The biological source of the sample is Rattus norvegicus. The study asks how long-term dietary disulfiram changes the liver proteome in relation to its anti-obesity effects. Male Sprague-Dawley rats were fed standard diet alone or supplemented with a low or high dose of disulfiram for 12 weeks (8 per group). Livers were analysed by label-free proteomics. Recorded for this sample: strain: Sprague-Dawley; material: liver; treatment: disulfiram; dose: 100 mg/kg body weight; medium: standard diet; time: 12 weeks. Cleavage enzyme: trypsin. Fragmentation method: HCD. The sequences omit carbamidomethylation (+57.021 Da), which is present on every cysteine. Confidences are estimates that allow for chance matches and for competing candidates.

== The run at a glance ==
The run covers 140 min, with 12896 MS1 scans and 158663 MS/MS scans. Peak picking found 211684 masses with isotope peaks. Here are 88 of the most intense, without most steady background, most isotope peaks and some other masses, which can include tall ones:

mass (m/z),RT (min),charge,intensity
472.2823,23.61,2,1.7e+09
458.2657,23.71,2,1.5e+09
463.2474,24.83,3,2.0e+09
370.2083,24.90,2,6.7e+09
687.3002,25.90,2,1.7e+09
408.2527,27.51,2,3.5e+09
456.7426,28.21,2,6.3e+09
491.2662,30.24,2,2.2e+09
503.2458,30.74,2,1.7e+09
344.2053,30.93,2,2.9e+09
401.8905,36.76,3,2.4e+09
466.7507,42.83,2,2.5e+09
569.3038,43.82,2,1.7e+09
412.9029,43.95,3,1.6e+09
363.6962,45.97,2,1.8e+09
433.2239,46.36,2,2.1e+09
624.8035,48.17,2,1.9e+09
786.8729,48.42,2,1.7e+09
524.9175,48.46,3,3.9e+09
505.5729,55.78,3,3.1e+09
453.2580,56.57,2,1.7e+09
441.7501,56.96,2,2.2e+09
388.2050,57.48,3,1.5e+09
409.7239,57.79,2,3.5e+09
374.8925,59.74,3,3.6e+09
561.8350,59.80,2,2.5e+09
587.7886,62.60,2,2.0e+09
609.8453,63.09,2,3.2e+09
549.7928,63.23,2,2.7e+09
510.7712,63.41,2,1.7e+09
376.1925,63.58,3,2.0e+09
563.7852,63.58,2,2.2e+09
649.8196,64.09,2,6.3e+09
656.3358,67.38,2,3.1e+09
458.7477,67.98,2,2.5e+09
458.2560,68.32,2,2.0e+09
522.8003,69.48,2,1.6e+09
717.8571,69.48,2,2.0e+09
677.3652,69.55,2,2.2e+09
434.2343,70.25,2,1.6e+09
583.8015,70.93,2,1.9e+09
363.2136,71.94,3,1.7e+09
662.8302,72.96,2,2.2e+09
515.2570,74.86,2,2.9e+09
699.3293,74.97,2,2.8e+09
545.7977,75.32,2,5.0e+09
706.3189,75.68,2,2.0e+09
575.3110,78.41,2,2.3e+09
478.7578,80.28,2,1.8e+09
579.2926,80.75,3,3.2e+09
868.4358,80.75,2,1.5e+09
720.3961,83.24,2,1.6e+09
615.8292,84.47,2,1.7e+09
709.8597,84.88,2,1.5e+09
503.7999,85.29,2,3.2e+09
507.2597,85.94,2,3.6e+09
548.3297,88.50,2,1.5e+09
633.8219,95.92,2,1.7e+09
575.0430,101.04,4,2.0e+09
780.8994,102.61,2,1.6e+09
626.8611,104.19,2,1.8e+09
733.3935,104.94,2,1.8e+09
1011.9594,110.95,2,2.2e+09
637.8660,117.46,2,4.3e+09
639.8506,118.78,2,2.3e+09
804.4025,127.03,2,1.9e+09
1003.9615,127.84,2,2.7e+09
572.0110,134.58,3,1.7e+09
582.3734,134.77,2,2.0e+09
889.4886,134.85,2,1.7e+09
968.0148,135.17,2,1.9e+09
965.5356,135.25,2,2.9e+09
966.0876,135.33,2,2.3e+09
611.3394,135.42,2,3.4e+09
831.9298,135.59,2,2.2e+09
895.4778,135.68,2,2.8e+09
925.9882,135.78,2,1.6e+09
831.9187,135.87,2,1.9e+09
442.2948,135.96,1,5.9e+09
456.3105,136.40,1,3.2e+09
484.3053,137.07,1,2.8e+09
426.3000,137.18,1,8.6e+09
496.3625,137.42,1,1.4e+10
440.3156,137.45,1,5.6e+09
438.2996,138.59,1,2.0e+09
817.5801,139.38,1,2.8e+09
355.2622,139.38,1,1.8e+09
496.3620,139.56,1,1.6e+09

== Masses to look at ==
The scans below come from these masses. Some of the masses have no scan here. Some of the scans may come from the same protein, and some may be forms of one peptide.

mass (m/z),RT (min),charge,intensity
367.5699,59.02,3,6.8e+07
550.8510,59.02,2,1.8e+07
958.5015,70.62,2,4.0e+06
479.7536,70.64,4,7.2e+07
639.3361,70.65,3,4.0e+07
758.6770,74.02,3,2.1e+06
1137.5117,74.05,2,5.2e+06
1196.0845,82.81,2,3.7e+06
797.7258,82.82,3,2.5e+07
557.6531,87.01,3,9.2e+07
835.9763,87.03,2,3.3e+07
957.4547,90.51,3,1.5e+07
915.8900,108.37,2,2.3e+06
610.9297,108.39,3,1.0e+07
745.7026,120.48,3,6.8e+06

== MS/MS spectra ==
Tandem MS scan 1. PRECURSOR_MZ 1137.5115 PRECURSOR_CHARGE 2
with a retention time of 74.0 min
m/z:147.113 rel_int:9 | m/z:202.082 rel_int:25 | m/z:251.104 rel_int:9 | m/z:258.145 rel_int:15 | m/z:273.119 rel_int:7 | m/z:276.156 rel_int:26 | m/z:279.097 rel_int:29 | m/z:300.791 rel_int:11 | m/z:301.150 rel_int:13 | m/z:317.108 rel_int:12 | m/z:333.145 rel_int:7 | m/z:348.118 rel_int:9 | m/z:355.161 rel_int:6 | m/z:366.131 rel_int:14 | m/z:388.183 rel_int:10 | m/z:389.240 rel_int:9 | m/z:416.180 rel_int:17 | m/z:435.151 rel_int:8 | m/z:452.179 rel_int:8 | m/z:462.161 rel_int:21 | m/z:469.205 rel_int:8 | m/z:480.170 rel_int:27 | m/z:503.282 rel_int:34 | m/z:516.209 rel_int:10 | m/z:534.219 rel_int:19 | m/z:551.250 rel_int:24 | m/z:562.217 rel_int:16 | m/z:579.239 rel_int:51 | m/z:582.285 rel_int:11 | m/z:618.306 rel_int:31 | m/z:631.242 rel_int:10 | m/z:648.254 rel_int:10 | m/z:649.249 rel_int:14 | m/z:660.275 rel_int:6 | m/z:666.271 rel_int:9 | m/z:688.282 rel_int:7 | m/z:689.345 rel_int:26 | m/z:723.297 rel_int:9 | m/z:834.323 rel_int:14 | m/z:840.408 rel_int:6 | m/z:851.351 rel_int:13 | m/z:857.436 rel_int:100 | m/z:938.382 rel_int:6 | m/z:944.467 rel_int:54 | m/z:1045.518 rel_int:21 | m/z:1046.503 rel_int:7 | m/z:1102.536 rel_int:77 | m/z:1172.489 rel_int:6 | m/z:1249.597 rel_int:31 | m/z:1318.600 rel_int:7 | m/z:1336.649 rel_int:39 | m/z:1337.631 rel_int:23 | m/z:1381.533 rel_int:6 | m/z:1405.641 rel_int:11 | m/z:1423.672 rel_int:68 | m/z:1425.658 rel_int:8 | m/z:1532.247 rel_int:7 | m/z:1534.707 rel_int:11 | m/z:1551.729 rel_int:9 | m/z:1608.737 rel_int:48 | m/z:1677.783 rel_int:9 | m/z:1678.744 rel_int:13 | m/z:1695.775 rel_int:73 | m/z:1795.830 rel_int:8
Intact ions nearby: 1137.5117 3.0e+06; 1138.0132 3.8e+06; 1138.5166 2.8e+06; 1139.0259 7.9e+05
Candidate sequences:
* YDSNVSGQSSFGTSPAADNIEK [99%]
Identified fragments: [(147.11, "y1"), (202.08, "internal-SN"), (251.10, "a2"), (258.15, "y2-H2O"), (273.12, "internal-SGQ"), (276.16, "y2"), (279.10, "b2"), (301.15, "internal-SNV"), (317.11, "internal-DSN"), (348.12, "b3-H2O"), (355.16, "internal-PAAD"), (366.13, "b3"), (388.18, "internal-SNVS"), (389.24, "y3"), (416.18, "internal-DSNV"), (452.18, "a4"), (462.16, "b4-H2O"), (469.21, "internal-PAADN"), (480.17, "b4"), (503.28, "y4"), (562.22, "b5-NH3"), (579.24, "b5"), (582.29, "internal-PAADNI"), (618.31, "y5"), (648.25, "b6-H2O"), (649.25, "b6-NH3"), (666.27, "b6"), (689.35, "y6"), (723.30, "b7"), (834.32, "b8-NH3"), (840.41, "y8-NH3"), (851.35, "b8"), (857.44, "y8"), (938.38, "b9"), (944.47, "y9"), (1045.52, "y10"), (1102.54, "y11"), (1172.49, "b11"), (1249.60, "y12"), (1336.65, "y13"), (1405.64, "y14-H2O"), (1423.67, "y14"), (1534.71, "y15-NH3"), (1551.73, "y15"), (1608.74, "y16"), (1677.78, "y17-H2O"), (1678.74, "y17-NH3"), (1695.78, "y17")]

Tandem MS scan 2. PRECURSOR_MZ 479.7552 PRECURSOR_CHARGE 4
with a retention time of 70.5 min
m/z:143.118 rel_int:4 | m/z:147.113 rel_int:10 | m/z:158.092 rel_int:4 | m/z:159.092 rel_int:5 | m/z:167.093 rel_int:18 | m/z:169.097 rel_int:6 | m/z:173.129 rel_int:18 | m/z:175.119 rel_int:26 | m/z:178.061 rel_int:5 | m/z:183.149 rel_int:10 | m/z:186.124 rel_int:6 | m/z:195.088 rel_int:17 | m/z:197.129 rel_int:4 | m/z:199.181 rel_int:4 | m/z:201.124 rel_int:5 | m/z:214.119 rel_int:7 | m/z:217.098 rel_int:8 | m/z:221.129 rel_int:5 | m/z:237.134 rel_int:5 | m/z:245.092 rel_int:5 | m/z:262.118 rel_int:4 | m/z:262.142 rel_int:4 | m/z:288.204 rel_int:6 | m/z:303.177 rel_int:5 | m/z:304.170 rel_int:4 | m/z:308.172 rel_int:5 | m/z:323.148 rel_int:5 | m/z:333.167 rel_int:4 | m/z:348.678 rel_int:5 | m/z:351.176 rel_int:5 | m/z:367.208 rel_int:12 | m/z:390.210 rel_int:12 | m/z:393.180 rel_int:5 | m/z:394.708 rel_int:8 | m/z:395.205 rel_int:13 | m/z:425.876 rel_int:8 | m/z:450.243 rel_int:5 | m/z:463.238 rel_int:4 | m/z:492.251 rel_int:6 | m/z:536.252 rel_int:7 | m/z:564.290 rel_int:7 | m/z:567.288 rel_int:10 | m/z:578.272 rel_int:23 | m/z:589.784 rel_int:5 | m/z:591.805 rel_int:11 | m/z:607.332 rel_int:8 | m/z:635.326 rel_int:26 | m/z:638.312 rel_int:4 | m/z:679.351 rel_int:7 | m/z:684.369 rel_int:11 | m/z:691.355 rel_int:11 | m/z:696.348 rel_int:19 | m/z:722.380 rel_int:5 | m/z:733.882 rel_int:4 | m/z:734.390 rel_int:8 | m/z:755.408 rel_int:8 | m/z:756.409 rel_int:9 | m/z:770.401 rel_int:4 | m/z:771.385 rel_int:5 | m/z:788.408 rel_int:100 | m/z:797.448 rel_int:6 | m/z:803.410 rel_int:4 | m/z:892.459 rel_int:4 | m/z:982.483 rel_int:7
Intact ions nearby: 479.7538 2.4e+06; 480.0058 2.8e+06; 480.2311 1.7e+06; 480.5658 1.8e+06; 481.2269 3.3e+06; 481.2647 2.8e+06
Candidate sequences:
* VNVHGGAVSLGHPIGMSGAR [99%]
Identified fragments: [(158.09, "y1-NH3"), (167.09, "internal-HG-CO"), (173.13, "internal-SL-CO"), (175.12, "y1"), (186.12, "a2"), (195.09, "internal-HG"), (201.12, "internal-SL"), (214.12, "b2"), (237.13, "internal-VH"), (303.18, "y3"), (308.17, "internal-LGH"), (323.15, "internal-HGGA"), (351.18, "internal-NVH"), (390.21, "y4"), (394.71, "y8 2+"), (395.21, "internal-SLGH"), (450.24, "b4"), (463.24, "y9 2+"), (564.29, "b6"), (578.27, "y6"), (591.81, "y12 2+"), (607.33, "a7"), (635.33, "b7"), (691.36, "y7"), (733.88, "y16 2+"), (734.39, "b8"), (770.40, "y8-H2O"), (771.39, "y8-NH3"), (788.41, "y8"), (803.41, "b9-H2O"), (982.48, "y10")]

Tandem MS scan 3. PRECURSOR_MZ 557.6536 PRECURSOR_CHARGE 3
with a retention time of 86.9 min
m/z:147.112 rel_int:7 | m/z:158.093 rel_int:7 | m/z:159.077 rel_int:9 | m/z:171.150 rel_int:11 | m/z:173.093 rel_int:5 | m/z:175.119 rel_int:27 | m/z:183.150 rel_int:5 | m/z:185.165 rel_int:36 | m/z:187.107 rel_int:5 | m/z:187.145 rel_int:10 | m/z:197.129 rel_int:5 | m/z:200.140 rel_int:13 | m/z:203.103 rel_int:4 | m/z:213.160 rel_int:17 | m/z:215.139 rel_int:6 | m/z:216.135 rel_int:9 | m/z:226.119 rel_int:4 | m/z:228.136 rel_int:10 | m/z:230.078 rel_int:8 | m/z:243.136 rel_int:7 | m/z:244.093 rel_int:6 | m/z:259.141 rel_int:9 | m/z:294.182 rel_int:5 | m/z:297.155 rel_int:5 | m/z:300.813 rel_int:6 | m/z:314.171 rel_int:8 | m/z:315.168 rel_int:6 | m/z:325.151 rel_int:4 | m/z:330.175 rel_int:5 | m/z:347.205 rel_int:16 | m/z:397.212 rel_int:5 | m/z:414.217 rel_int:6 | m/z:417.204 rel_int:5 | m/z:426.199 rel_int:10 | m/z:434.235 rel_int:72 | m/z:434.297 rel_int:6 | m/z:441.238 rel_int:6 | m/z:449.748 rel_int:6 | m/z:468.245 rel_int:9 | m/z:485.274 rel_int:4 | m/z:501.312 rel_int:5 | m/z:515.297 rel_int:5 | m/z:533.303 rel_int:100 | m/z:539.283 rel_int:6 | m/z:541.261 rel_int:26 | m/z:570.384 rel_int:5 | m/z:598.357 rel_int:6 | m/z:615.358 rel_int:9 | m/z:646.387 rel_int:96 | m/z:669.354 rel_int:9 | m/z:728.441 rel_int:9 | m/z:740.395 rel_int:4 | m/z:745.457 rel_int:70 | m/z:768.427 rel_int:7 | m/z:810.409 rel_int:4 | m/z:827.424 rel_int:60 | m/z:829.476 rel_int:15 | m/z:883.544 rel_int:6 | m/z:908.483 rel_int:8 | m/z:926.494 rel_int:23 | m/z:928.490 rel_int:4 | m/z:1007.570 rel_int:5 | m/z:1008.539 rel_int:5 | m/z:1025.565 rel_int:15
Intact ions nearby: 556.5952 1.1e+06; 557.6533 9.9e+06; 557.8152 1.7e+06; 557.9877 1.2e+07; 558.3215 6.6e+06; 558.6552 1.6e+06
Candidate sequences:
* ASKPTLNDVVIVSATR [99%]
Identified fragments: [(158.09, "y1-NH3"), (159.08, "b2"), (173.09, "internal-AT"), (175.12, "y1"), (185.17, "internal-VI-CO"), (187.11, "internal-VS"), (187.15, "internal-TL-CO"), (197.13, "internal-TL-H2O"), (200.14, "internal-LN-CO"), (213.16, "internal-VI"), (215.14, "internal-TL"), (216.14, "internal-SK"), (228.14, "internal-LN"), (230.08, "internal-ND"), (243.14, "b5 2+"), (259.14, "y2-NH3"), (314.17, "internal-DVV"), (330.18, "y3-NH3"), (347.21, "y3"), (414.22, "b8 2+"), (417.20, "y4-NH3"), (434.24, "y4"), (468.25, "b5-NH3"), (485.27, "b5"), (515.30, "y5-H2O"), (533.30, "y5"), (541.26, "internal-PTLND"), (598.36, "b6"), (646.39, "y6"), (745.46, "y7"), (810.41, "b8-NH3"), (827.42, "b8"), (908.48, "b9-H2O"), (926.49, "b9"), (1008.54, "b10-NH3"), (1025.57, "b10")]

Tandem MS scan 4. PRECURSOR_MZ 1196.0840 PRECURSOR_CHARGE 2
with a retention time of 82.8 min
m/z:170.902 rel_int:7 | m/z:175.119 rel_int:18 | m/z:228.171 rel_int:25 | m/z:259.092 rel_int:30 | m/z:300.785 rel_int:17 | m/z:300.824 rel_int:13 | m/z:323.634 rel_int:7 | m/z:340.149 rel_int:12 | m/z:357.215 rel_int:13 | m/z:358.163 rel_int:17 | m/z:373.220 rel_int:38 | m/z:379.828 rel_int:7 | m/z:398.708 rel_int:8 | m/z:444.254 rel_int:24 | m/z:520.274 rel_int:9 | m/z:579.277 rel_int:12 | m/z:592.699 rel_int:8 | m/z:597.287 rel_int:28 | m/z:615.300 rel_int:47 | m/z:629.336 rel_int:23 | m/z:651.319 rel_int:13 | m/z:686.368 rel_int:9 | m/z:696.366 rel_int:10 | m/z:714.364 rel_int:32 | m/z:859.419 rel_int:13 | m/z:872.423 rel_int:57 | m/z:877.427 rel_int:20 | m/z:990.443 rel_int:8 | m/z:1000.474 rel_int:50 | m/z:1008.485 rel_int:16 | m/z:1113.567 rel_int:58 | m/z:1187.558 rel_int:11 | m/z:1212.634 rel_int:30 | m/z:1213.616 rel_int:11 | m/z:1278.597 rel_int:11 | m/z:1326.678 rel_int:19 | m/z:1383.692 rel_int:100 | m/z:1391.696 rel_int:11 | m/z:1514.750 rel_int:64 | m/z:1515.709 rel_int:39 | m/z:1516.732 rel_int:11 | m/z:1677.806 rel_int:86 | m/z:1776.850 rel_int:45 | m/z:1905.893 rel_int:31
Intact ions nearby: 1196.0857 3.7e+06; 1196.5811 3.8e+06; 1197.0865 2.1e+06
Candidate sequences:
* EEVKEVYMGNVIQGGEGQAPTR [99%]
Identified fragments: [(175.12, "y1"), (228.17, "internal-VK"), (259.09, "b2"), (340.15, "b3-H2O"), (357.22, "internal-EVK"), (358.16, "b3"), (373.22, "y3"), (444.25, "y4"), (520.27, "internal-KEVY"), (597.29, "b5-H2O"), (615.30, "b5"), (629.34, "y6"), (686.37, "a6"), (696.37, "b6-H2O"), (714.36, "b6"), (859.42, "b7-H2O"), (872.42, "y9"), (877.43, "b7"), (990.44, "b8-H2O"), (1000.47, "y10"), (1008.49, "b8"), (1113.57, "y11"), (1187.56, "prec-NH3 2+"), (1212.63, "y12"), (1278.60, "b11"), (1326.68, "y13"), (1383.69, "y14"), (1391.70, "b12"), (1514.75, "y15"), (1677.81, "y16"), (1776.85, "y17"), (1905.89, "y18")]

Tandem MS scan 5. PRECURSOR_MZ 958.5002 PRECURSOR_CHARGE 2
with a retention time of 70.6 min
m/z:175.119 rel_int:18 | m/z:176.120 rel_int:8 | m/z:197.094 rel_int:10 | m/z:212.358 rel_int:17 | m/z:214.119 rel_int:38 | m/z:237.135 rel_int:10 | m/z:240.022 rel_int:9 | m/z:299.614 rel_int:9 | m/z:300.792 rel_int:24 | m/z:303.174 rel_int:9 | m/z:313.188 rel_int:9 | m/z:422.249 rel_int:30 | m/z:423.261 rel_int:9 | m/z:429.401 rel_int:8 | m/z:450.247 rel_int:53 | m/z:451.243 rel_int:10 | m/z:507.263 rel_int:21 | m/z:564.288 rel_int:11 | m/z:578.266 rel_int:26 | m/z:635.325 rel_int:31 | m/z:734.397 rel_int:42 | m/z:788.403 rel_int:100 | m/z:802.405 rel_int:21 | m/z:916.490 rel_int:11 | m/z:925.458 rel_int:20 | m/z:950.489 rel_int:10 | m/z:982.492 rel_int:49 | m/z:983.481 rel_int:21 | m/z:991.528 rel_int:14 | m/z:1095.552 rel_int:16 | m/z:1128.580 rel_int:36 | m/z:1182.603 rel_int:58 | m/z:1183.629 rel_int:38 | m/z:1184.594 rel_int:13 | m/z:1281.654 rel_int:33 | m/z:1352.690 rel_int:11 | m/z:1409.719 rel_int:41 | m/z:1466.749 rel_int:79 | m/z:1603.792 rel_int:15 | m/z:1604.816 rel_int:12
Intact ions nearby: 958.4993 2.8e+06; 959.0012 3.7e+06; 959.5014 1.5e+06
The same neutral mass as scan 2, in a different charge state and at about the same time. Shared peaks include scan 2's b6, b7, b8, y1, y3, y6, y8 and y10.
Candidate sequences:
* VNVHGGAVSLGHPIGMSGAR [99%]
Identified fragments: [(175.12, "y1"), (197.09, "b2-NH3"), (214.12, "b2"), (237.14, "internal-VH"), (303.17, "y3"), (313.19, "b3"), (422.25, "a4"), (450.25, "b4"), (507.26, "b5"), (564.29, "b6"), (578.27, "y6"), (635.33, "b7"), (734.40, "b8"), (788.40, "y8"), (802.41, "y17 2+"), (916.49, "b10-H2O"), (925.46, "y9"), (982.49, "y10"), (991.53, "b11"), (1095.55, "y11"), (1128.58, "b12"), (1182.60, "y12"), (1281.65, "y13"), (1352.69, "y14"), (1409.72, "y15"), (1466.75, "y16"), (1603.79, "y17")]

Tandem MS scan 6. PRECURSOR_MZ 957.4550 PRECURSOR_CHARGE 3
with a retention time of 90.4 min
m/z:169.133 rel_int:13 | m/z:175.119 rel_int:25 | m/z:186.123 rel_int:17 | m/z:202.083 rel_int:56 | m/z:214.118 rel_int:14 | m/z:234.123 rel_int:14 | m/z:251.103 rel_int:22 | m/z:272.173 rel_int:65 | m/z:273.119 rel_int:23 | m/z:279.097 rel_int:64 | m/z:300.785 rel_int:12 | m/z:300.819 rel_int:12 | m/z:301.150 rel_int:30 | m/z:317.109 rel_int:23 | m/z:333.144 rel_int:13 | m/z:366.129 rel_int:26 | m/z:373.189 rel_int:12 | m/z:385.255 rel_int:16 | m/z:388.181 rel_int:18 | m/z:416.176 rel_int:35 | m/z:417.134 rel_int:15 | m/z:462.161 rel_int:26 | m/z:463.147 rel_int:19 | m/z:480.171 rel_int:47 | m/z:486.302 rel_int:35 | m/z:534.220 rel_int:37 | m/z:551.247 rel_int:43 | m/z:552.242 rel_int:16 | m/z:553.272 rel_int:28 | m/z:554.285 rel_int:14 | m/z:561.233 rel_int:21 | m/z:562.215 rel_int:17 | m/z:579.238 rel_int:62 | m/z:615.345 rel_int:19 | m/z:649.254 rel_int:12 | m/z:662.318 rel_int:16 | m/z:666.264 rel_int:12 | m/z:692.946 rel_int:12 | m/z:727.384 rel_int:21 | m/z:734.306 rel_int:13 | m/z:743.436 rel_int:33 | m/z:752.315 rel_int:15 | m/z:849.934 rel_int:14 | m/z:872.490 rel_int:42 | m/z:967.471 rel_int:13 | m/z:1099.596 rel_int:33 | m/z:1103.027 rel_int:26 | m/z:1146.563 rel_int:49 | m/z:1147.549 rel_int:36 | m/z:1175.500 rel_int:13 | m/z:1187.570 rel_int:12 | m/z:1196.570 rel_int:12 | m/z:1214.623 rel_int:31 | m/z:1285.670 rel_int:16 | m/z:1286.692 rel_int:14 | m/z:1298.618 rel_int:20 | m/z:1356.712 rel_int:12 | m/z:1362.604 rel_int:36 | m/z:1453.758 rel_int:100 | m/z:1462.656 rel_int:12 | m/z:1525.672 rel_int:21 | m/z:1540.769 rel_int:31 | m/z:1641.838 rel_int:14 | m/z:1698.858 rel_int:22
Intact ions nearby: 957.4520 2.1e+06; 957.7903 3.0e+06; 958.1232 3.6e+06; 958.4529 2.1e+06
Compared with scan 1, this peptide measures about 596.33 Da heavier. Recurring here: scan 1's b2, b3, b4, b5 and b6. Shifted by that mass: scan 1's y1 to 743.44 (y6 here), y2 to 872.49 (y7 here), y4 to 1099.60 (y9 here), y5 to 1214.62 (y10 here), y6 to 1285.67 (y11 here).
Candidate sequences:
* YDSNVSGQSSFGTSPAADNIEKETLPR [99%]
Identified fragments: [(175.12, "y1"), (186.12, "internal-NV-CO"), (202.08, "internal-SN"), (214.12, "internal-NV"), (251.10, "a2"), (272.17, "y2"), (273.12, "internal-SGQ"), (279.10, "b2"), (301.15, "internal-SNV"), (317.11, "internal-DSN"), (366.13, "b3"), (385.26, "y3"), (388.18, "internal-SNVS"), (416.18, "internal-DSNV"), (462.16, "b4-H2O"), (463.15, "b4-NH3"), (480.17, "b4"), (486.30, "y4"), (551.25, "a5"), (561.23, "b5-H2O"), (562.22, "b5-NH3"), (579.24, "b5"), (615.35, "y5"), (649.25, "b6-NH3"), (666.26, "b6"), (727.38, "y13 2+"), (743.44, "y6"), (849.93, "y16 2+"), (872.49, "y7"), (1099.60, "y9"), (1103.03, "y21 2+"), (1146.56, "y22 2+"), (1187.57, "y23-NH3 2+"), (1214.62, "y10"), (1285.67, "y11"), (1356.71, "y12"), (1453.76, "y13"), (1641.84, "y15"), (1698.86, "y16")]

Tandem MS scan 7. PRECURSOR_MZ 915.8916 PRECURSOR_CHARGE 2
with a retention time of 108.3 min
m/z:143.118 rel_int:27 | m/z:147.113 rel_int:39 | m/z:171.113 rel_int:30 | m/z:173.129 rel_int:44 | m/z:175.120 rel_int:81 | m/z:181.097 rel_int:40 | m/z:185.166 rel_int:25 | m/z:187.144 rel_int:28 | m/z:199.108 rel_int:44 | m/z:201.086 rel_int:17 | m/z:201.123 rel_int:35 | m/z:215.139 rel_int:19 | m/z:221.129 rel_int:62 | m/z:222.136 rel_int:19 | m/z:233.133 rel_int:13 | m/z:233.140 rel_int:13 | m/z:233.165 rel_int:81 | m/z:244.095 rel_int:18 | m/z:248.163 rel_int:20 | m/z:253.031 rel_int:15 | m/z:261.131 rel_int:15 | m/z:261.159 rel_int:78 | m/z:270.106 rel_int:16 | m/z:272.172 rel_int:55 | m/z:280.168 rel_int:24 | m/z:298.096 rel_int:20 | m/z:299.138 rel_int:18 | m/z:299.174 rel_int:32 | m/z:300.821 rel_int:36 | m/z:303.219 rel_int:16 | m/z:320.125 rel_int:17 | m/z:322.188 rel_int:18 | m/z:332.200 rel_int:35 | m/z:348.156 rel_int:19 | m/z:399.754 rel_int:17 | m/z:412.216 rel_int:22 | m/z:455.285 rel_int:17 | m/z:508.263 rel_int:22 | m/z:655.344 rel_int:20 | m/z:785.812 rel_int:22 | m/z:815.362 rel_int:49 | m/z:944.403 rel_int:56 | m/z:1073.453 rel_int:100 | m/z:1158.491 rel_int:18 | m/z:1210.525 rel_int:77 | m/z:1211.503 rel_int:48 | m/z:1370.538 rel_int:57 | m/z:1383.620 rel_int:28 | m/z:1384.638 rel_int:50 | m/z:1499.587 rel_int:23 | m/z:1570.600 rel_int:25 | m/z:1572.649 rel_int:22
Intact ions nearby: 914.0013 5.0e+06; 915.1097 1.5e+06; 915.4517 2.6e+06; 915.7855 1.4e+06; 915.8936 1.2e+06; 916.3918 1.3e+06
Candidate sequences:
* LFAECHEECFWFR [99%]
Identified fragments: [(175.12, "y1"), (201.09, "internal-AE"), (233.17, "a2"), (261.16, "b2"), (298.10, "internal-CH"), (322.19, "y2"), (332.20, "b3"), (348.16, "internal-FAE"), (508.26, "y3"), (655.34, "y4"), (785.81, "y11 2+"), (815.36, "y5"), (944.40, "y6"), (1073.45, "y7"), (1210.53, "y8"), (1370.54, "y9"), (1499.59, "y10"), (1570.60, "y11")]

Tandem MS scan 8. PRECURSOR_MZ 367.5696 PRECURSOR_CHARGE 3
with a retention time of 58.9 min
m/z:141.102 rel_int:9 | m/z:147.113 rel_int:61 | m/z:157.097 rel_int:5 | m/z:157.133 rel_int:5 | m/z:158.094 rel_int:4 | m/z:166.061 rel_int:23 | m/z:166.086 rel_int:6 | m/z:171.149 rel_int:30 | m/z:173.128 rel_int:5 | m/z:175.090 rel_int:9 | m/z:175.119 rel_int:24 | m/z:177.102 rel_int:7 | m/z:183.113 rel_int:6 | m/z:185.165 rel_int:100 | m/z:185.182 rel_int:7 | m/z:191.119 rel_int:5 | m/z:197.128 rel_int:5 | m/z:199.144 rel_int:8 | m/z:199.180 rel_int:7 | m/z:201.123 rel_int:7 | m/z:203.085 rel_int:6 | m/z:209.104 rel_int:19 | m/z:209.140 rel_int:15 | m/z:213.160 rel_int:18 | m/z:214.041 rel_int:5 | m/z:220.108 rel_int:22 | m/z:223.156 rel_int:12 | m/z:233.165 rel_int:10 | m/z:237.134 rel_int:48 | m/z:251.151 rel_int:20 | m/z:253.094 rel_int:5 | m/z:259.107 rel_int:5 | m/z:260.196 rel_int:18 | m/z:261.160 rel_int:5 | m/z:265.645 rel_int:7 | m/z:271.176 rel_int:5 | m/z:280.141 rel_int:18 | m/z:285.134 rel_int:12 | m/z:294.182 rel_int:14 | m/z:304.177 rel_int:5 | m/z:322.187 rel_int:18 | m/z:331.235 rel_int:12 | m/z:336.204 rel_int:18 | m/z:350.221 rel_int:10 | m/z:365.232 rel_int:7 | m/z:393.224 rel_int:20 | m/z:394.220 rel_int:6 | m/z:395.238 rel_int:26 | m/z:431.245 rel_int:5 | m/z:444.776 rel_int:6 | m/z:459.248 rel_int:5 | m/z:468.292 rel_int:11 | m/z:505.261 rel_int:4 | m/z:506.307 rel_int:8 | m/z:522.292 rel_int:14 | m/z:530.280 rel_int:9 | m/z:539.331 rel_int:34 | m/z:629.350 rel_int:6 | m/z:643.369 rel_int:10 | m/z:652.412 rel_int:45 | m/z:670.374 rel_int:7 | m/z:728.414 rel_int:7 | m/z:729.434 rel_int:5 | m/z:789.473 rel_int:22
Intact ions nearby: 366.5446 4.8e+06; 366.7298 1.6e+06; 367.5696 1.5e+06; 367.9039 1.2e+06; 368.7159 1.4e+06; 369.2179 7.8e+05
Candidate sequences:
* IVVHLAHALK [99%]
Identified fragments: [(147.11, "y1"), (185.17, "a2"), (213.16, "b2"), (260.20, "y2"), (280.14, "internal-AHA"), (322.19, "internal-HLA"), (331.24, "y3"), (336.20, "internal-VVH"), (350.22, "internal-VHL"), (393.22, "internal-LAHA"), (395.24, "y7 2+"), (444.78, "y8 2+"), (459.25, "internal-HLAH"), (468.29, "y4"), (539.33, "y5"), (652.41, "y6"), (789.47, "y7")]

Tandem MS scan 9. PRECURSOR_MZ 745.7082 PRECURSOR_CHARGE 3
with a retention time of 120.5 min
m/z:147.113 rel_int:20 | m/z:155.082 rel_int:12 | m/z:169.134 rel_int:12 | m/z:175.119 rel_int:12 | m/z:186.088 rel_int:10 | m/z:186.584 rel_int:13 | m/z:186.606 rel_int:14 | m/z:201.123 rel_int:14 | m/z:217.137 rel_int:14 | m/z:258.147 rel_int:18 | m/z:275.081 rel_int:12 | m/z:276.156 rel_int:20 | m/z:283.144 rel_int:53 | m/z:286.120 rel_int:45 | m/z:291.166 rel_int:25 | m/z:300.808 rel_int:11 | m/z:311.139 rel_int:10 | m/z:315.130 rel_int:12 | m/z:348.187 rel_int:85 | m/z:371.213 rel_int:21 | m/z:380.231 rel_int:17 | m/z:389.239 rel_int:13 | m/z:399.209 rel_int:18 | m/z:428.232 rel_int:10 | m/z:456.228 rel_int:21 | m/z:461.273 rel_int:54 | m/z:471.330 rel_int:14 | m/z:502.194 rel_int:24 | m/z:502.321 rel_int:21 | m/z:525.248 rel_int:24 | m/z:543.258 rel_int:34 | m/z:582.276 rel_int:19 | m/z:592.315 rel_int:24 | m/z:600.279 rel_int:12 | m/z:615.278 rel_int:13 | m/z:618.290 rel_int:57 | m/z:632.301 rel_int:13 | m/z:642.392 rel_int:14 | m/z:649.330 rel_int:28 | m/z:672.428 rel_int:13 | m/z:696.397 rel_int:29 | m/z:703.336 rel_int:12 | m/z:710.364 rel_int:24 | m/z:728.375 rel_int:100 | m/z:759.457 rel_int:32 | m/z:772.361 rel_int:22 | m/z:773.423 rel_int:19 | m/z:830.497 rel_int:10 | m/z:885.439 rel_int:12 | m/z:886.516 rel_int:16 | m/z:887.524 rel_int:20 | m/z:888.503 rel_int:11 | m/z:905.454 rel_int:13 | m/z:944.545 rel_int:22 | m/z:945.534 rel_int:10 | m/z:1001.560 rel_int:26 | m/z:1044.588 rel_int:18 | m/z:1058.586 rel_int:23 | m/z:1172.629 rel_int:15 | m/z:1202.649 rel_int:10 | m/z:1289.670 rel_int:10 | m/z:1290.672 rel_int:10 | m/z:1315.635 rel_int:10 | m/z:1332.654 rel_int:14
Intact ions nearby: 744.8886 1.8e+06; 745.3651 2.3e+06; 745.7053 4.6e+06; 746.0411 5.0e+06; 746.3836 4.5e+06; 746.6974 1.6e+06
Candidate sequences:
* QGEFGLASICNGGGGASAVLIEK [99%]
Identified fragments: [(147.11, "y1"), (186.09, "b2"), (258.15, "y2-H2O"), (276.16, "y2"), (315.13, "b3"), (380.23, "y7 2+"), (389.24, "y3"), (502.19, "b5-NH3"), (502.32, "y4"), (615.28, "b6-NH3"), (632.30, "b6"), (672.43, "y6"), (703.34, "b7"), (759.46, "y7"), (772.36, "b8-H2O"), (830.50, "y8"), (885.44, "b9-H2O"), (887.52, "y9"), (944.55, "y10"), (1001.56, "y11"), (1058.59, "y12"), (1172.63, "y13"), (1315.64, "y14-NH3"), (1332.65, "y14")]

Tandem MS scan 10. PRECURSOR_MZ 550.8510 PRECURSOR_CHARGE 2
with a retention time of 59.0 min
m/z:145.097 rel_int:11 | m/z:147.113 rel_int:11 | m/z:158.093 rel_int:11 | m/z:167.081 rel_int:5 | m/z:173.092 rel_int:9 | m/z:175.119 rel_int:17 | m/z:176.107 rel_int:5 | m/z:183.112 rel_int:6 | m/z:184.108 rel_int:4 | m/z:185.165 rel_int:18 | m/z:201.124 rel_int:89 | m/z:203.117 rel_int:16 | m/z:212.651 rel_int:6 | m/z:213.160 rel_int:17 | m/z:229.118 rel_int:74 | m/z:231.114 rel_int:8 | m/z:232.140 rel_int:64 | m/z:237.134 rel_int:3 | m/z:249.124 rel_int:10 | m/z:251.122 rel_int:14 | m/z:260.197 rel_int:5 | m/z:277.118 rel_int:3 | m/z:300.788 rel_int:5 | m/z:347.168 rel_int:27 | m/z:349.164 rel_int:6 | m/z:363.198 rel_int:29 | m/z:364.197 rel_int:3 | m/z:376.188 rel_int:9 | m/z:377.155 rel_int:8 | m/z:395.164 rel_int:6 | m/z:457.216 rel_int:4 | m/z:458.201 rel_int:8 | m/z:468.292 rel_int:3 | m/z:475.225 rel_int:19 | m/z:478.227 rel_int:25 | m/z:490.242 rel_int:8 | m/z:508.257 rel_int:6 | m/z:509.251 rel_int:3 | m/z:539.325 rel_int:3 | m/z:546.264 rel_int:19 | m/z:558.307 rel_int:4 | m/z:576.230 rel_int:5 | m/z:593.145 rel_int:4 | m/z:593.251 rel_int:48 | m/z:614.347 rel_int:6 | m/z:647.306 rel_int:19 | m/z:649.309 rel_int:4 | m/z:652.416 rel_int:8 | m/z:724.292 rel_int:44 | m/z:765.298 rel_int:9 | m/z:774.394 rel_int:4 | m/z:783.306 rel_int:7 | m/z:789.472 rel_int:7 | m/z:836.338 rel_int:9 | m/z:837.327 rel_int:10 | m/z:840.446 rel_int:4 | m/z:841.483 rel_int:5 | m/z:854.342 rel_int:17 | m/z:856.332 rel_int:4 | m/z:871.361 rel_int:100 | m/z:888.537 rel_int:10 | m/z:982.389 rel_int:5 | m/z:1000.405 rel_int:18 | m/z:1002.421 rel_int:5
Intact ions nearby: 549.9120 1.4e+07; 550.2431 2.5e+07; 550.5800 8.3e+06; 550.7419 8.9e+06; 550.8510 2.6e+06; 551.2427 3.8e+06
Same neutral mass as scan 8, at another charge and at about the same time. The peaks in common include scan 8's b2, y1, y2, y4, y5, y6 and y7.
Candidate sequences:
* IVVHLAHALK [90%]
Identified fragments: [(147.11, "y1"), (185.17, "a2"), (213.16, "b2"), (260.20, "y2"), (468.29, "y4"), (539.33, "y5"), (652.42, "y6"), (789.47, "y7"), (888.54, "y8")]

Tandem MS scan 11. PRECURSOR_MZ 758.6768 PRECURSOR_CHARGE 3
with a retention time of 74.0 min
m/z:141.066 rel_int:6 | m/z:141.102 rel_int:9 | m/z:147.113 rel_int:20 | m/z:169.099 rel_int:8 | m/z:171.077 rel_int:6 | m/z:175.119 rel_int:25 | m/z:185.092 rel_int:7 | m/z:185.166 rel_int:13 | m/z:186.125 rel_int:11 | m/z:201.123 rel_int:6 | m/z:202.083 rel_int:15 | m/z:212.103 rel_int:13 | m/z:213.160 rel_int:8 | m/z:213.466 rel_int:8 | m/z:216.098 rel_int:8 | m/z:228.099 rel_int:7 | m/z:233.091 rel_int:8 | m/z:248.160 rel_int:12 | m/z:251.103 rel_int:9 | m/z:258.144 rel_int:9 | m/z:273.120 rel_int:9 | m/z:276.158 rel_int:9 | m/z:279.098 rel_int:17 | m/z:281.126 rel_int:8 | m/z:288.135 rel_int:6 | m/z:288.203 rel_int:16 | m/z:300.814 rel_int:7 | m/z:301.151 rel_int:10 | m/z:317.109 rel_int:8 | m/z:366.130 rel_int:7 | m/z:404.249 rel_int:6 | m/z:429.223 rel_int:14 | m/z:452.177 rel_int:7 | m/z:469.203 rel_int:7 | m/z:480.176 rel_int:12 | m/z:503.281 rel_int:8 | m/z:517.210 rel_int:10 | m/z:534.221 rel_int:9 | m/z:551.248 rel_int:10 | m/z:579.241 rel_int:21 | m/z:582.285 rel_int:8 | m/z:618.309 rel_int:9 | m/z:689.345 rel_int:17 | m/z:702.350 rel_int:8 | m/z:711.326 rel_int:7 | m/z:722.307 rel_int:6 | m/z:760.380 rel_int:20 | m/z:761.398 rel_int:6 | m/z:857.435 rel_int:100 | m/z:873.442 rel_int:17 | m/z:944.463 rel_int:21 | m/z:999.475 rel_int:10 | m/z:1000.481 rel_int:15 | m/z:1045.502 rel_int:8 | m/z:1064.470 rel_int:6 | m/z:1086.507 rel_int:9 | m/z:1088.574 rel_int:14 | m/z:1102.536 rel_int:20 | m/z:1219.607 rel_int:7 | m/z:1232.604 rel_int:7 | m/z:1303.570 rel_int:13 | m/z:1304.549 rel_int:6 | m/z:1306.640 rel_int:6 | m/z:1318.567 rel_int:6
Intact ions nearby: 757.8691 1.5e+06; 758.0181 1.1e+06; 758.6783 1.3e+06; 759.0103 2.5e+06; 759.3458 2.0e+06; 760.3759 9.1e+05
Same neutral mass as scan 1, in a different charge state and at about the same time. Shared peaks include scan 1's y2, y4, y5, y6, y8, y9, y10 and y11.
Candidate sequences:
* YDSNVSGQSSFGTSPAADNIEK [99%]
Identified fragments: [(141.10, "internal-PA-CO"), (147.11, "y1"), (169.10, "internal-PA"), (185.09, "internal-SP"), (202.08, "internal-SN"), (216.10, "internal-QS"), (251.10, "a2"), (258.14, "y2-H2O"), (273.12, "internal-SGQ"), (276.16, "y2"), (279.10, "b2"), (301.15, "y5-NH3 2+"), (317.11, "internal-DSN"), (366.13, "b3"), (429.22, "y8 2+"), (452.18, "a4"), (469.20, "internal-PAADN"), (480.18, "b4"), (503.28, "y4"), (551.25, "a5"), (579.24, "b5"), (582.29, "internal-PAADNI"), (618.31, "y5"), (689.35, "y6"), (760.38, "y7"), (857.44, "y8"), (944.46, "y9"), (1045.50, "y10"), (1102.54, "y11")]

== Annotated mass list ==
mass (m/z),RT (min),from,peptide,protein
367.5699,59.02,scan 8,IVVHLAHALK,Acat1
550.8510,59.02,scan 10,IVVHLAHALK,Acat1
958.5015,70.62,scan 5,VNVHGGAVSLGHPIGMSGAR,Acat1
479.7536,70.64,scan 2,VNVHGGAVSLGHPIGMSGAR,Acat1
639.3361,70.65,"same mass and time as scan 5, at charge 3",VNVHGGAVSLGHPIGMSGAR,Acat1
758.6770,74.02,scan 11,YDSNVSGQSSFGTSPAADNIEK,Ociad1
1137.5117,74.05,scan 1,YDSNVSGQSSFGTSPAADNIEK,Ociad1
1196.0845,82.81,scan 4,EEVKEVYMGNVIQGGEGQAPTR,Acat1
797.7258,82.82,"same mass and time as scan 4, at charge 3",EEVKEVYMGNVIQGGEGQAPTR,Acat1
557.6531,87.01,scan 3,ASKPTLNDVVIVSATR,Acat1
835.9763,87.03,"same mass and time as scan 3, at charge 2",ASKPTLNDVVIVSATR,Acat1
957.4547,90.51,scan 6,YDSNVSGQSSFGTSPAADNIEKETLPR,Ociad1
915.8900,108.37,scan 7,LFAECHEECFWFR,Ociad1
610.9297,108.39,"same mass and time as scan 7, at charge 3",LFAECHEECFWFR,Ociad1
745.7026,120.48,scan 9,QGEFGLASICNGGGGASAVLIEK,Acat1

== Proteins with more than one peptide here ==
- Scans 1, 6, 7 and 11: 3 peptides of OCIA domain-containing protein 1 (Ociad1, Q5XIG4). These scans cover residues 34-46 and 134-160 of its 247 residues.
- Scans 2, 3, 4, 5, 8, 9 and 10: 5 peptides of Acetyl-CoA acetyltransferase, mitochondrial (Acat1, P17764). These scans cover residues 31-46, 81-102 and 371-423 of its 424 residues.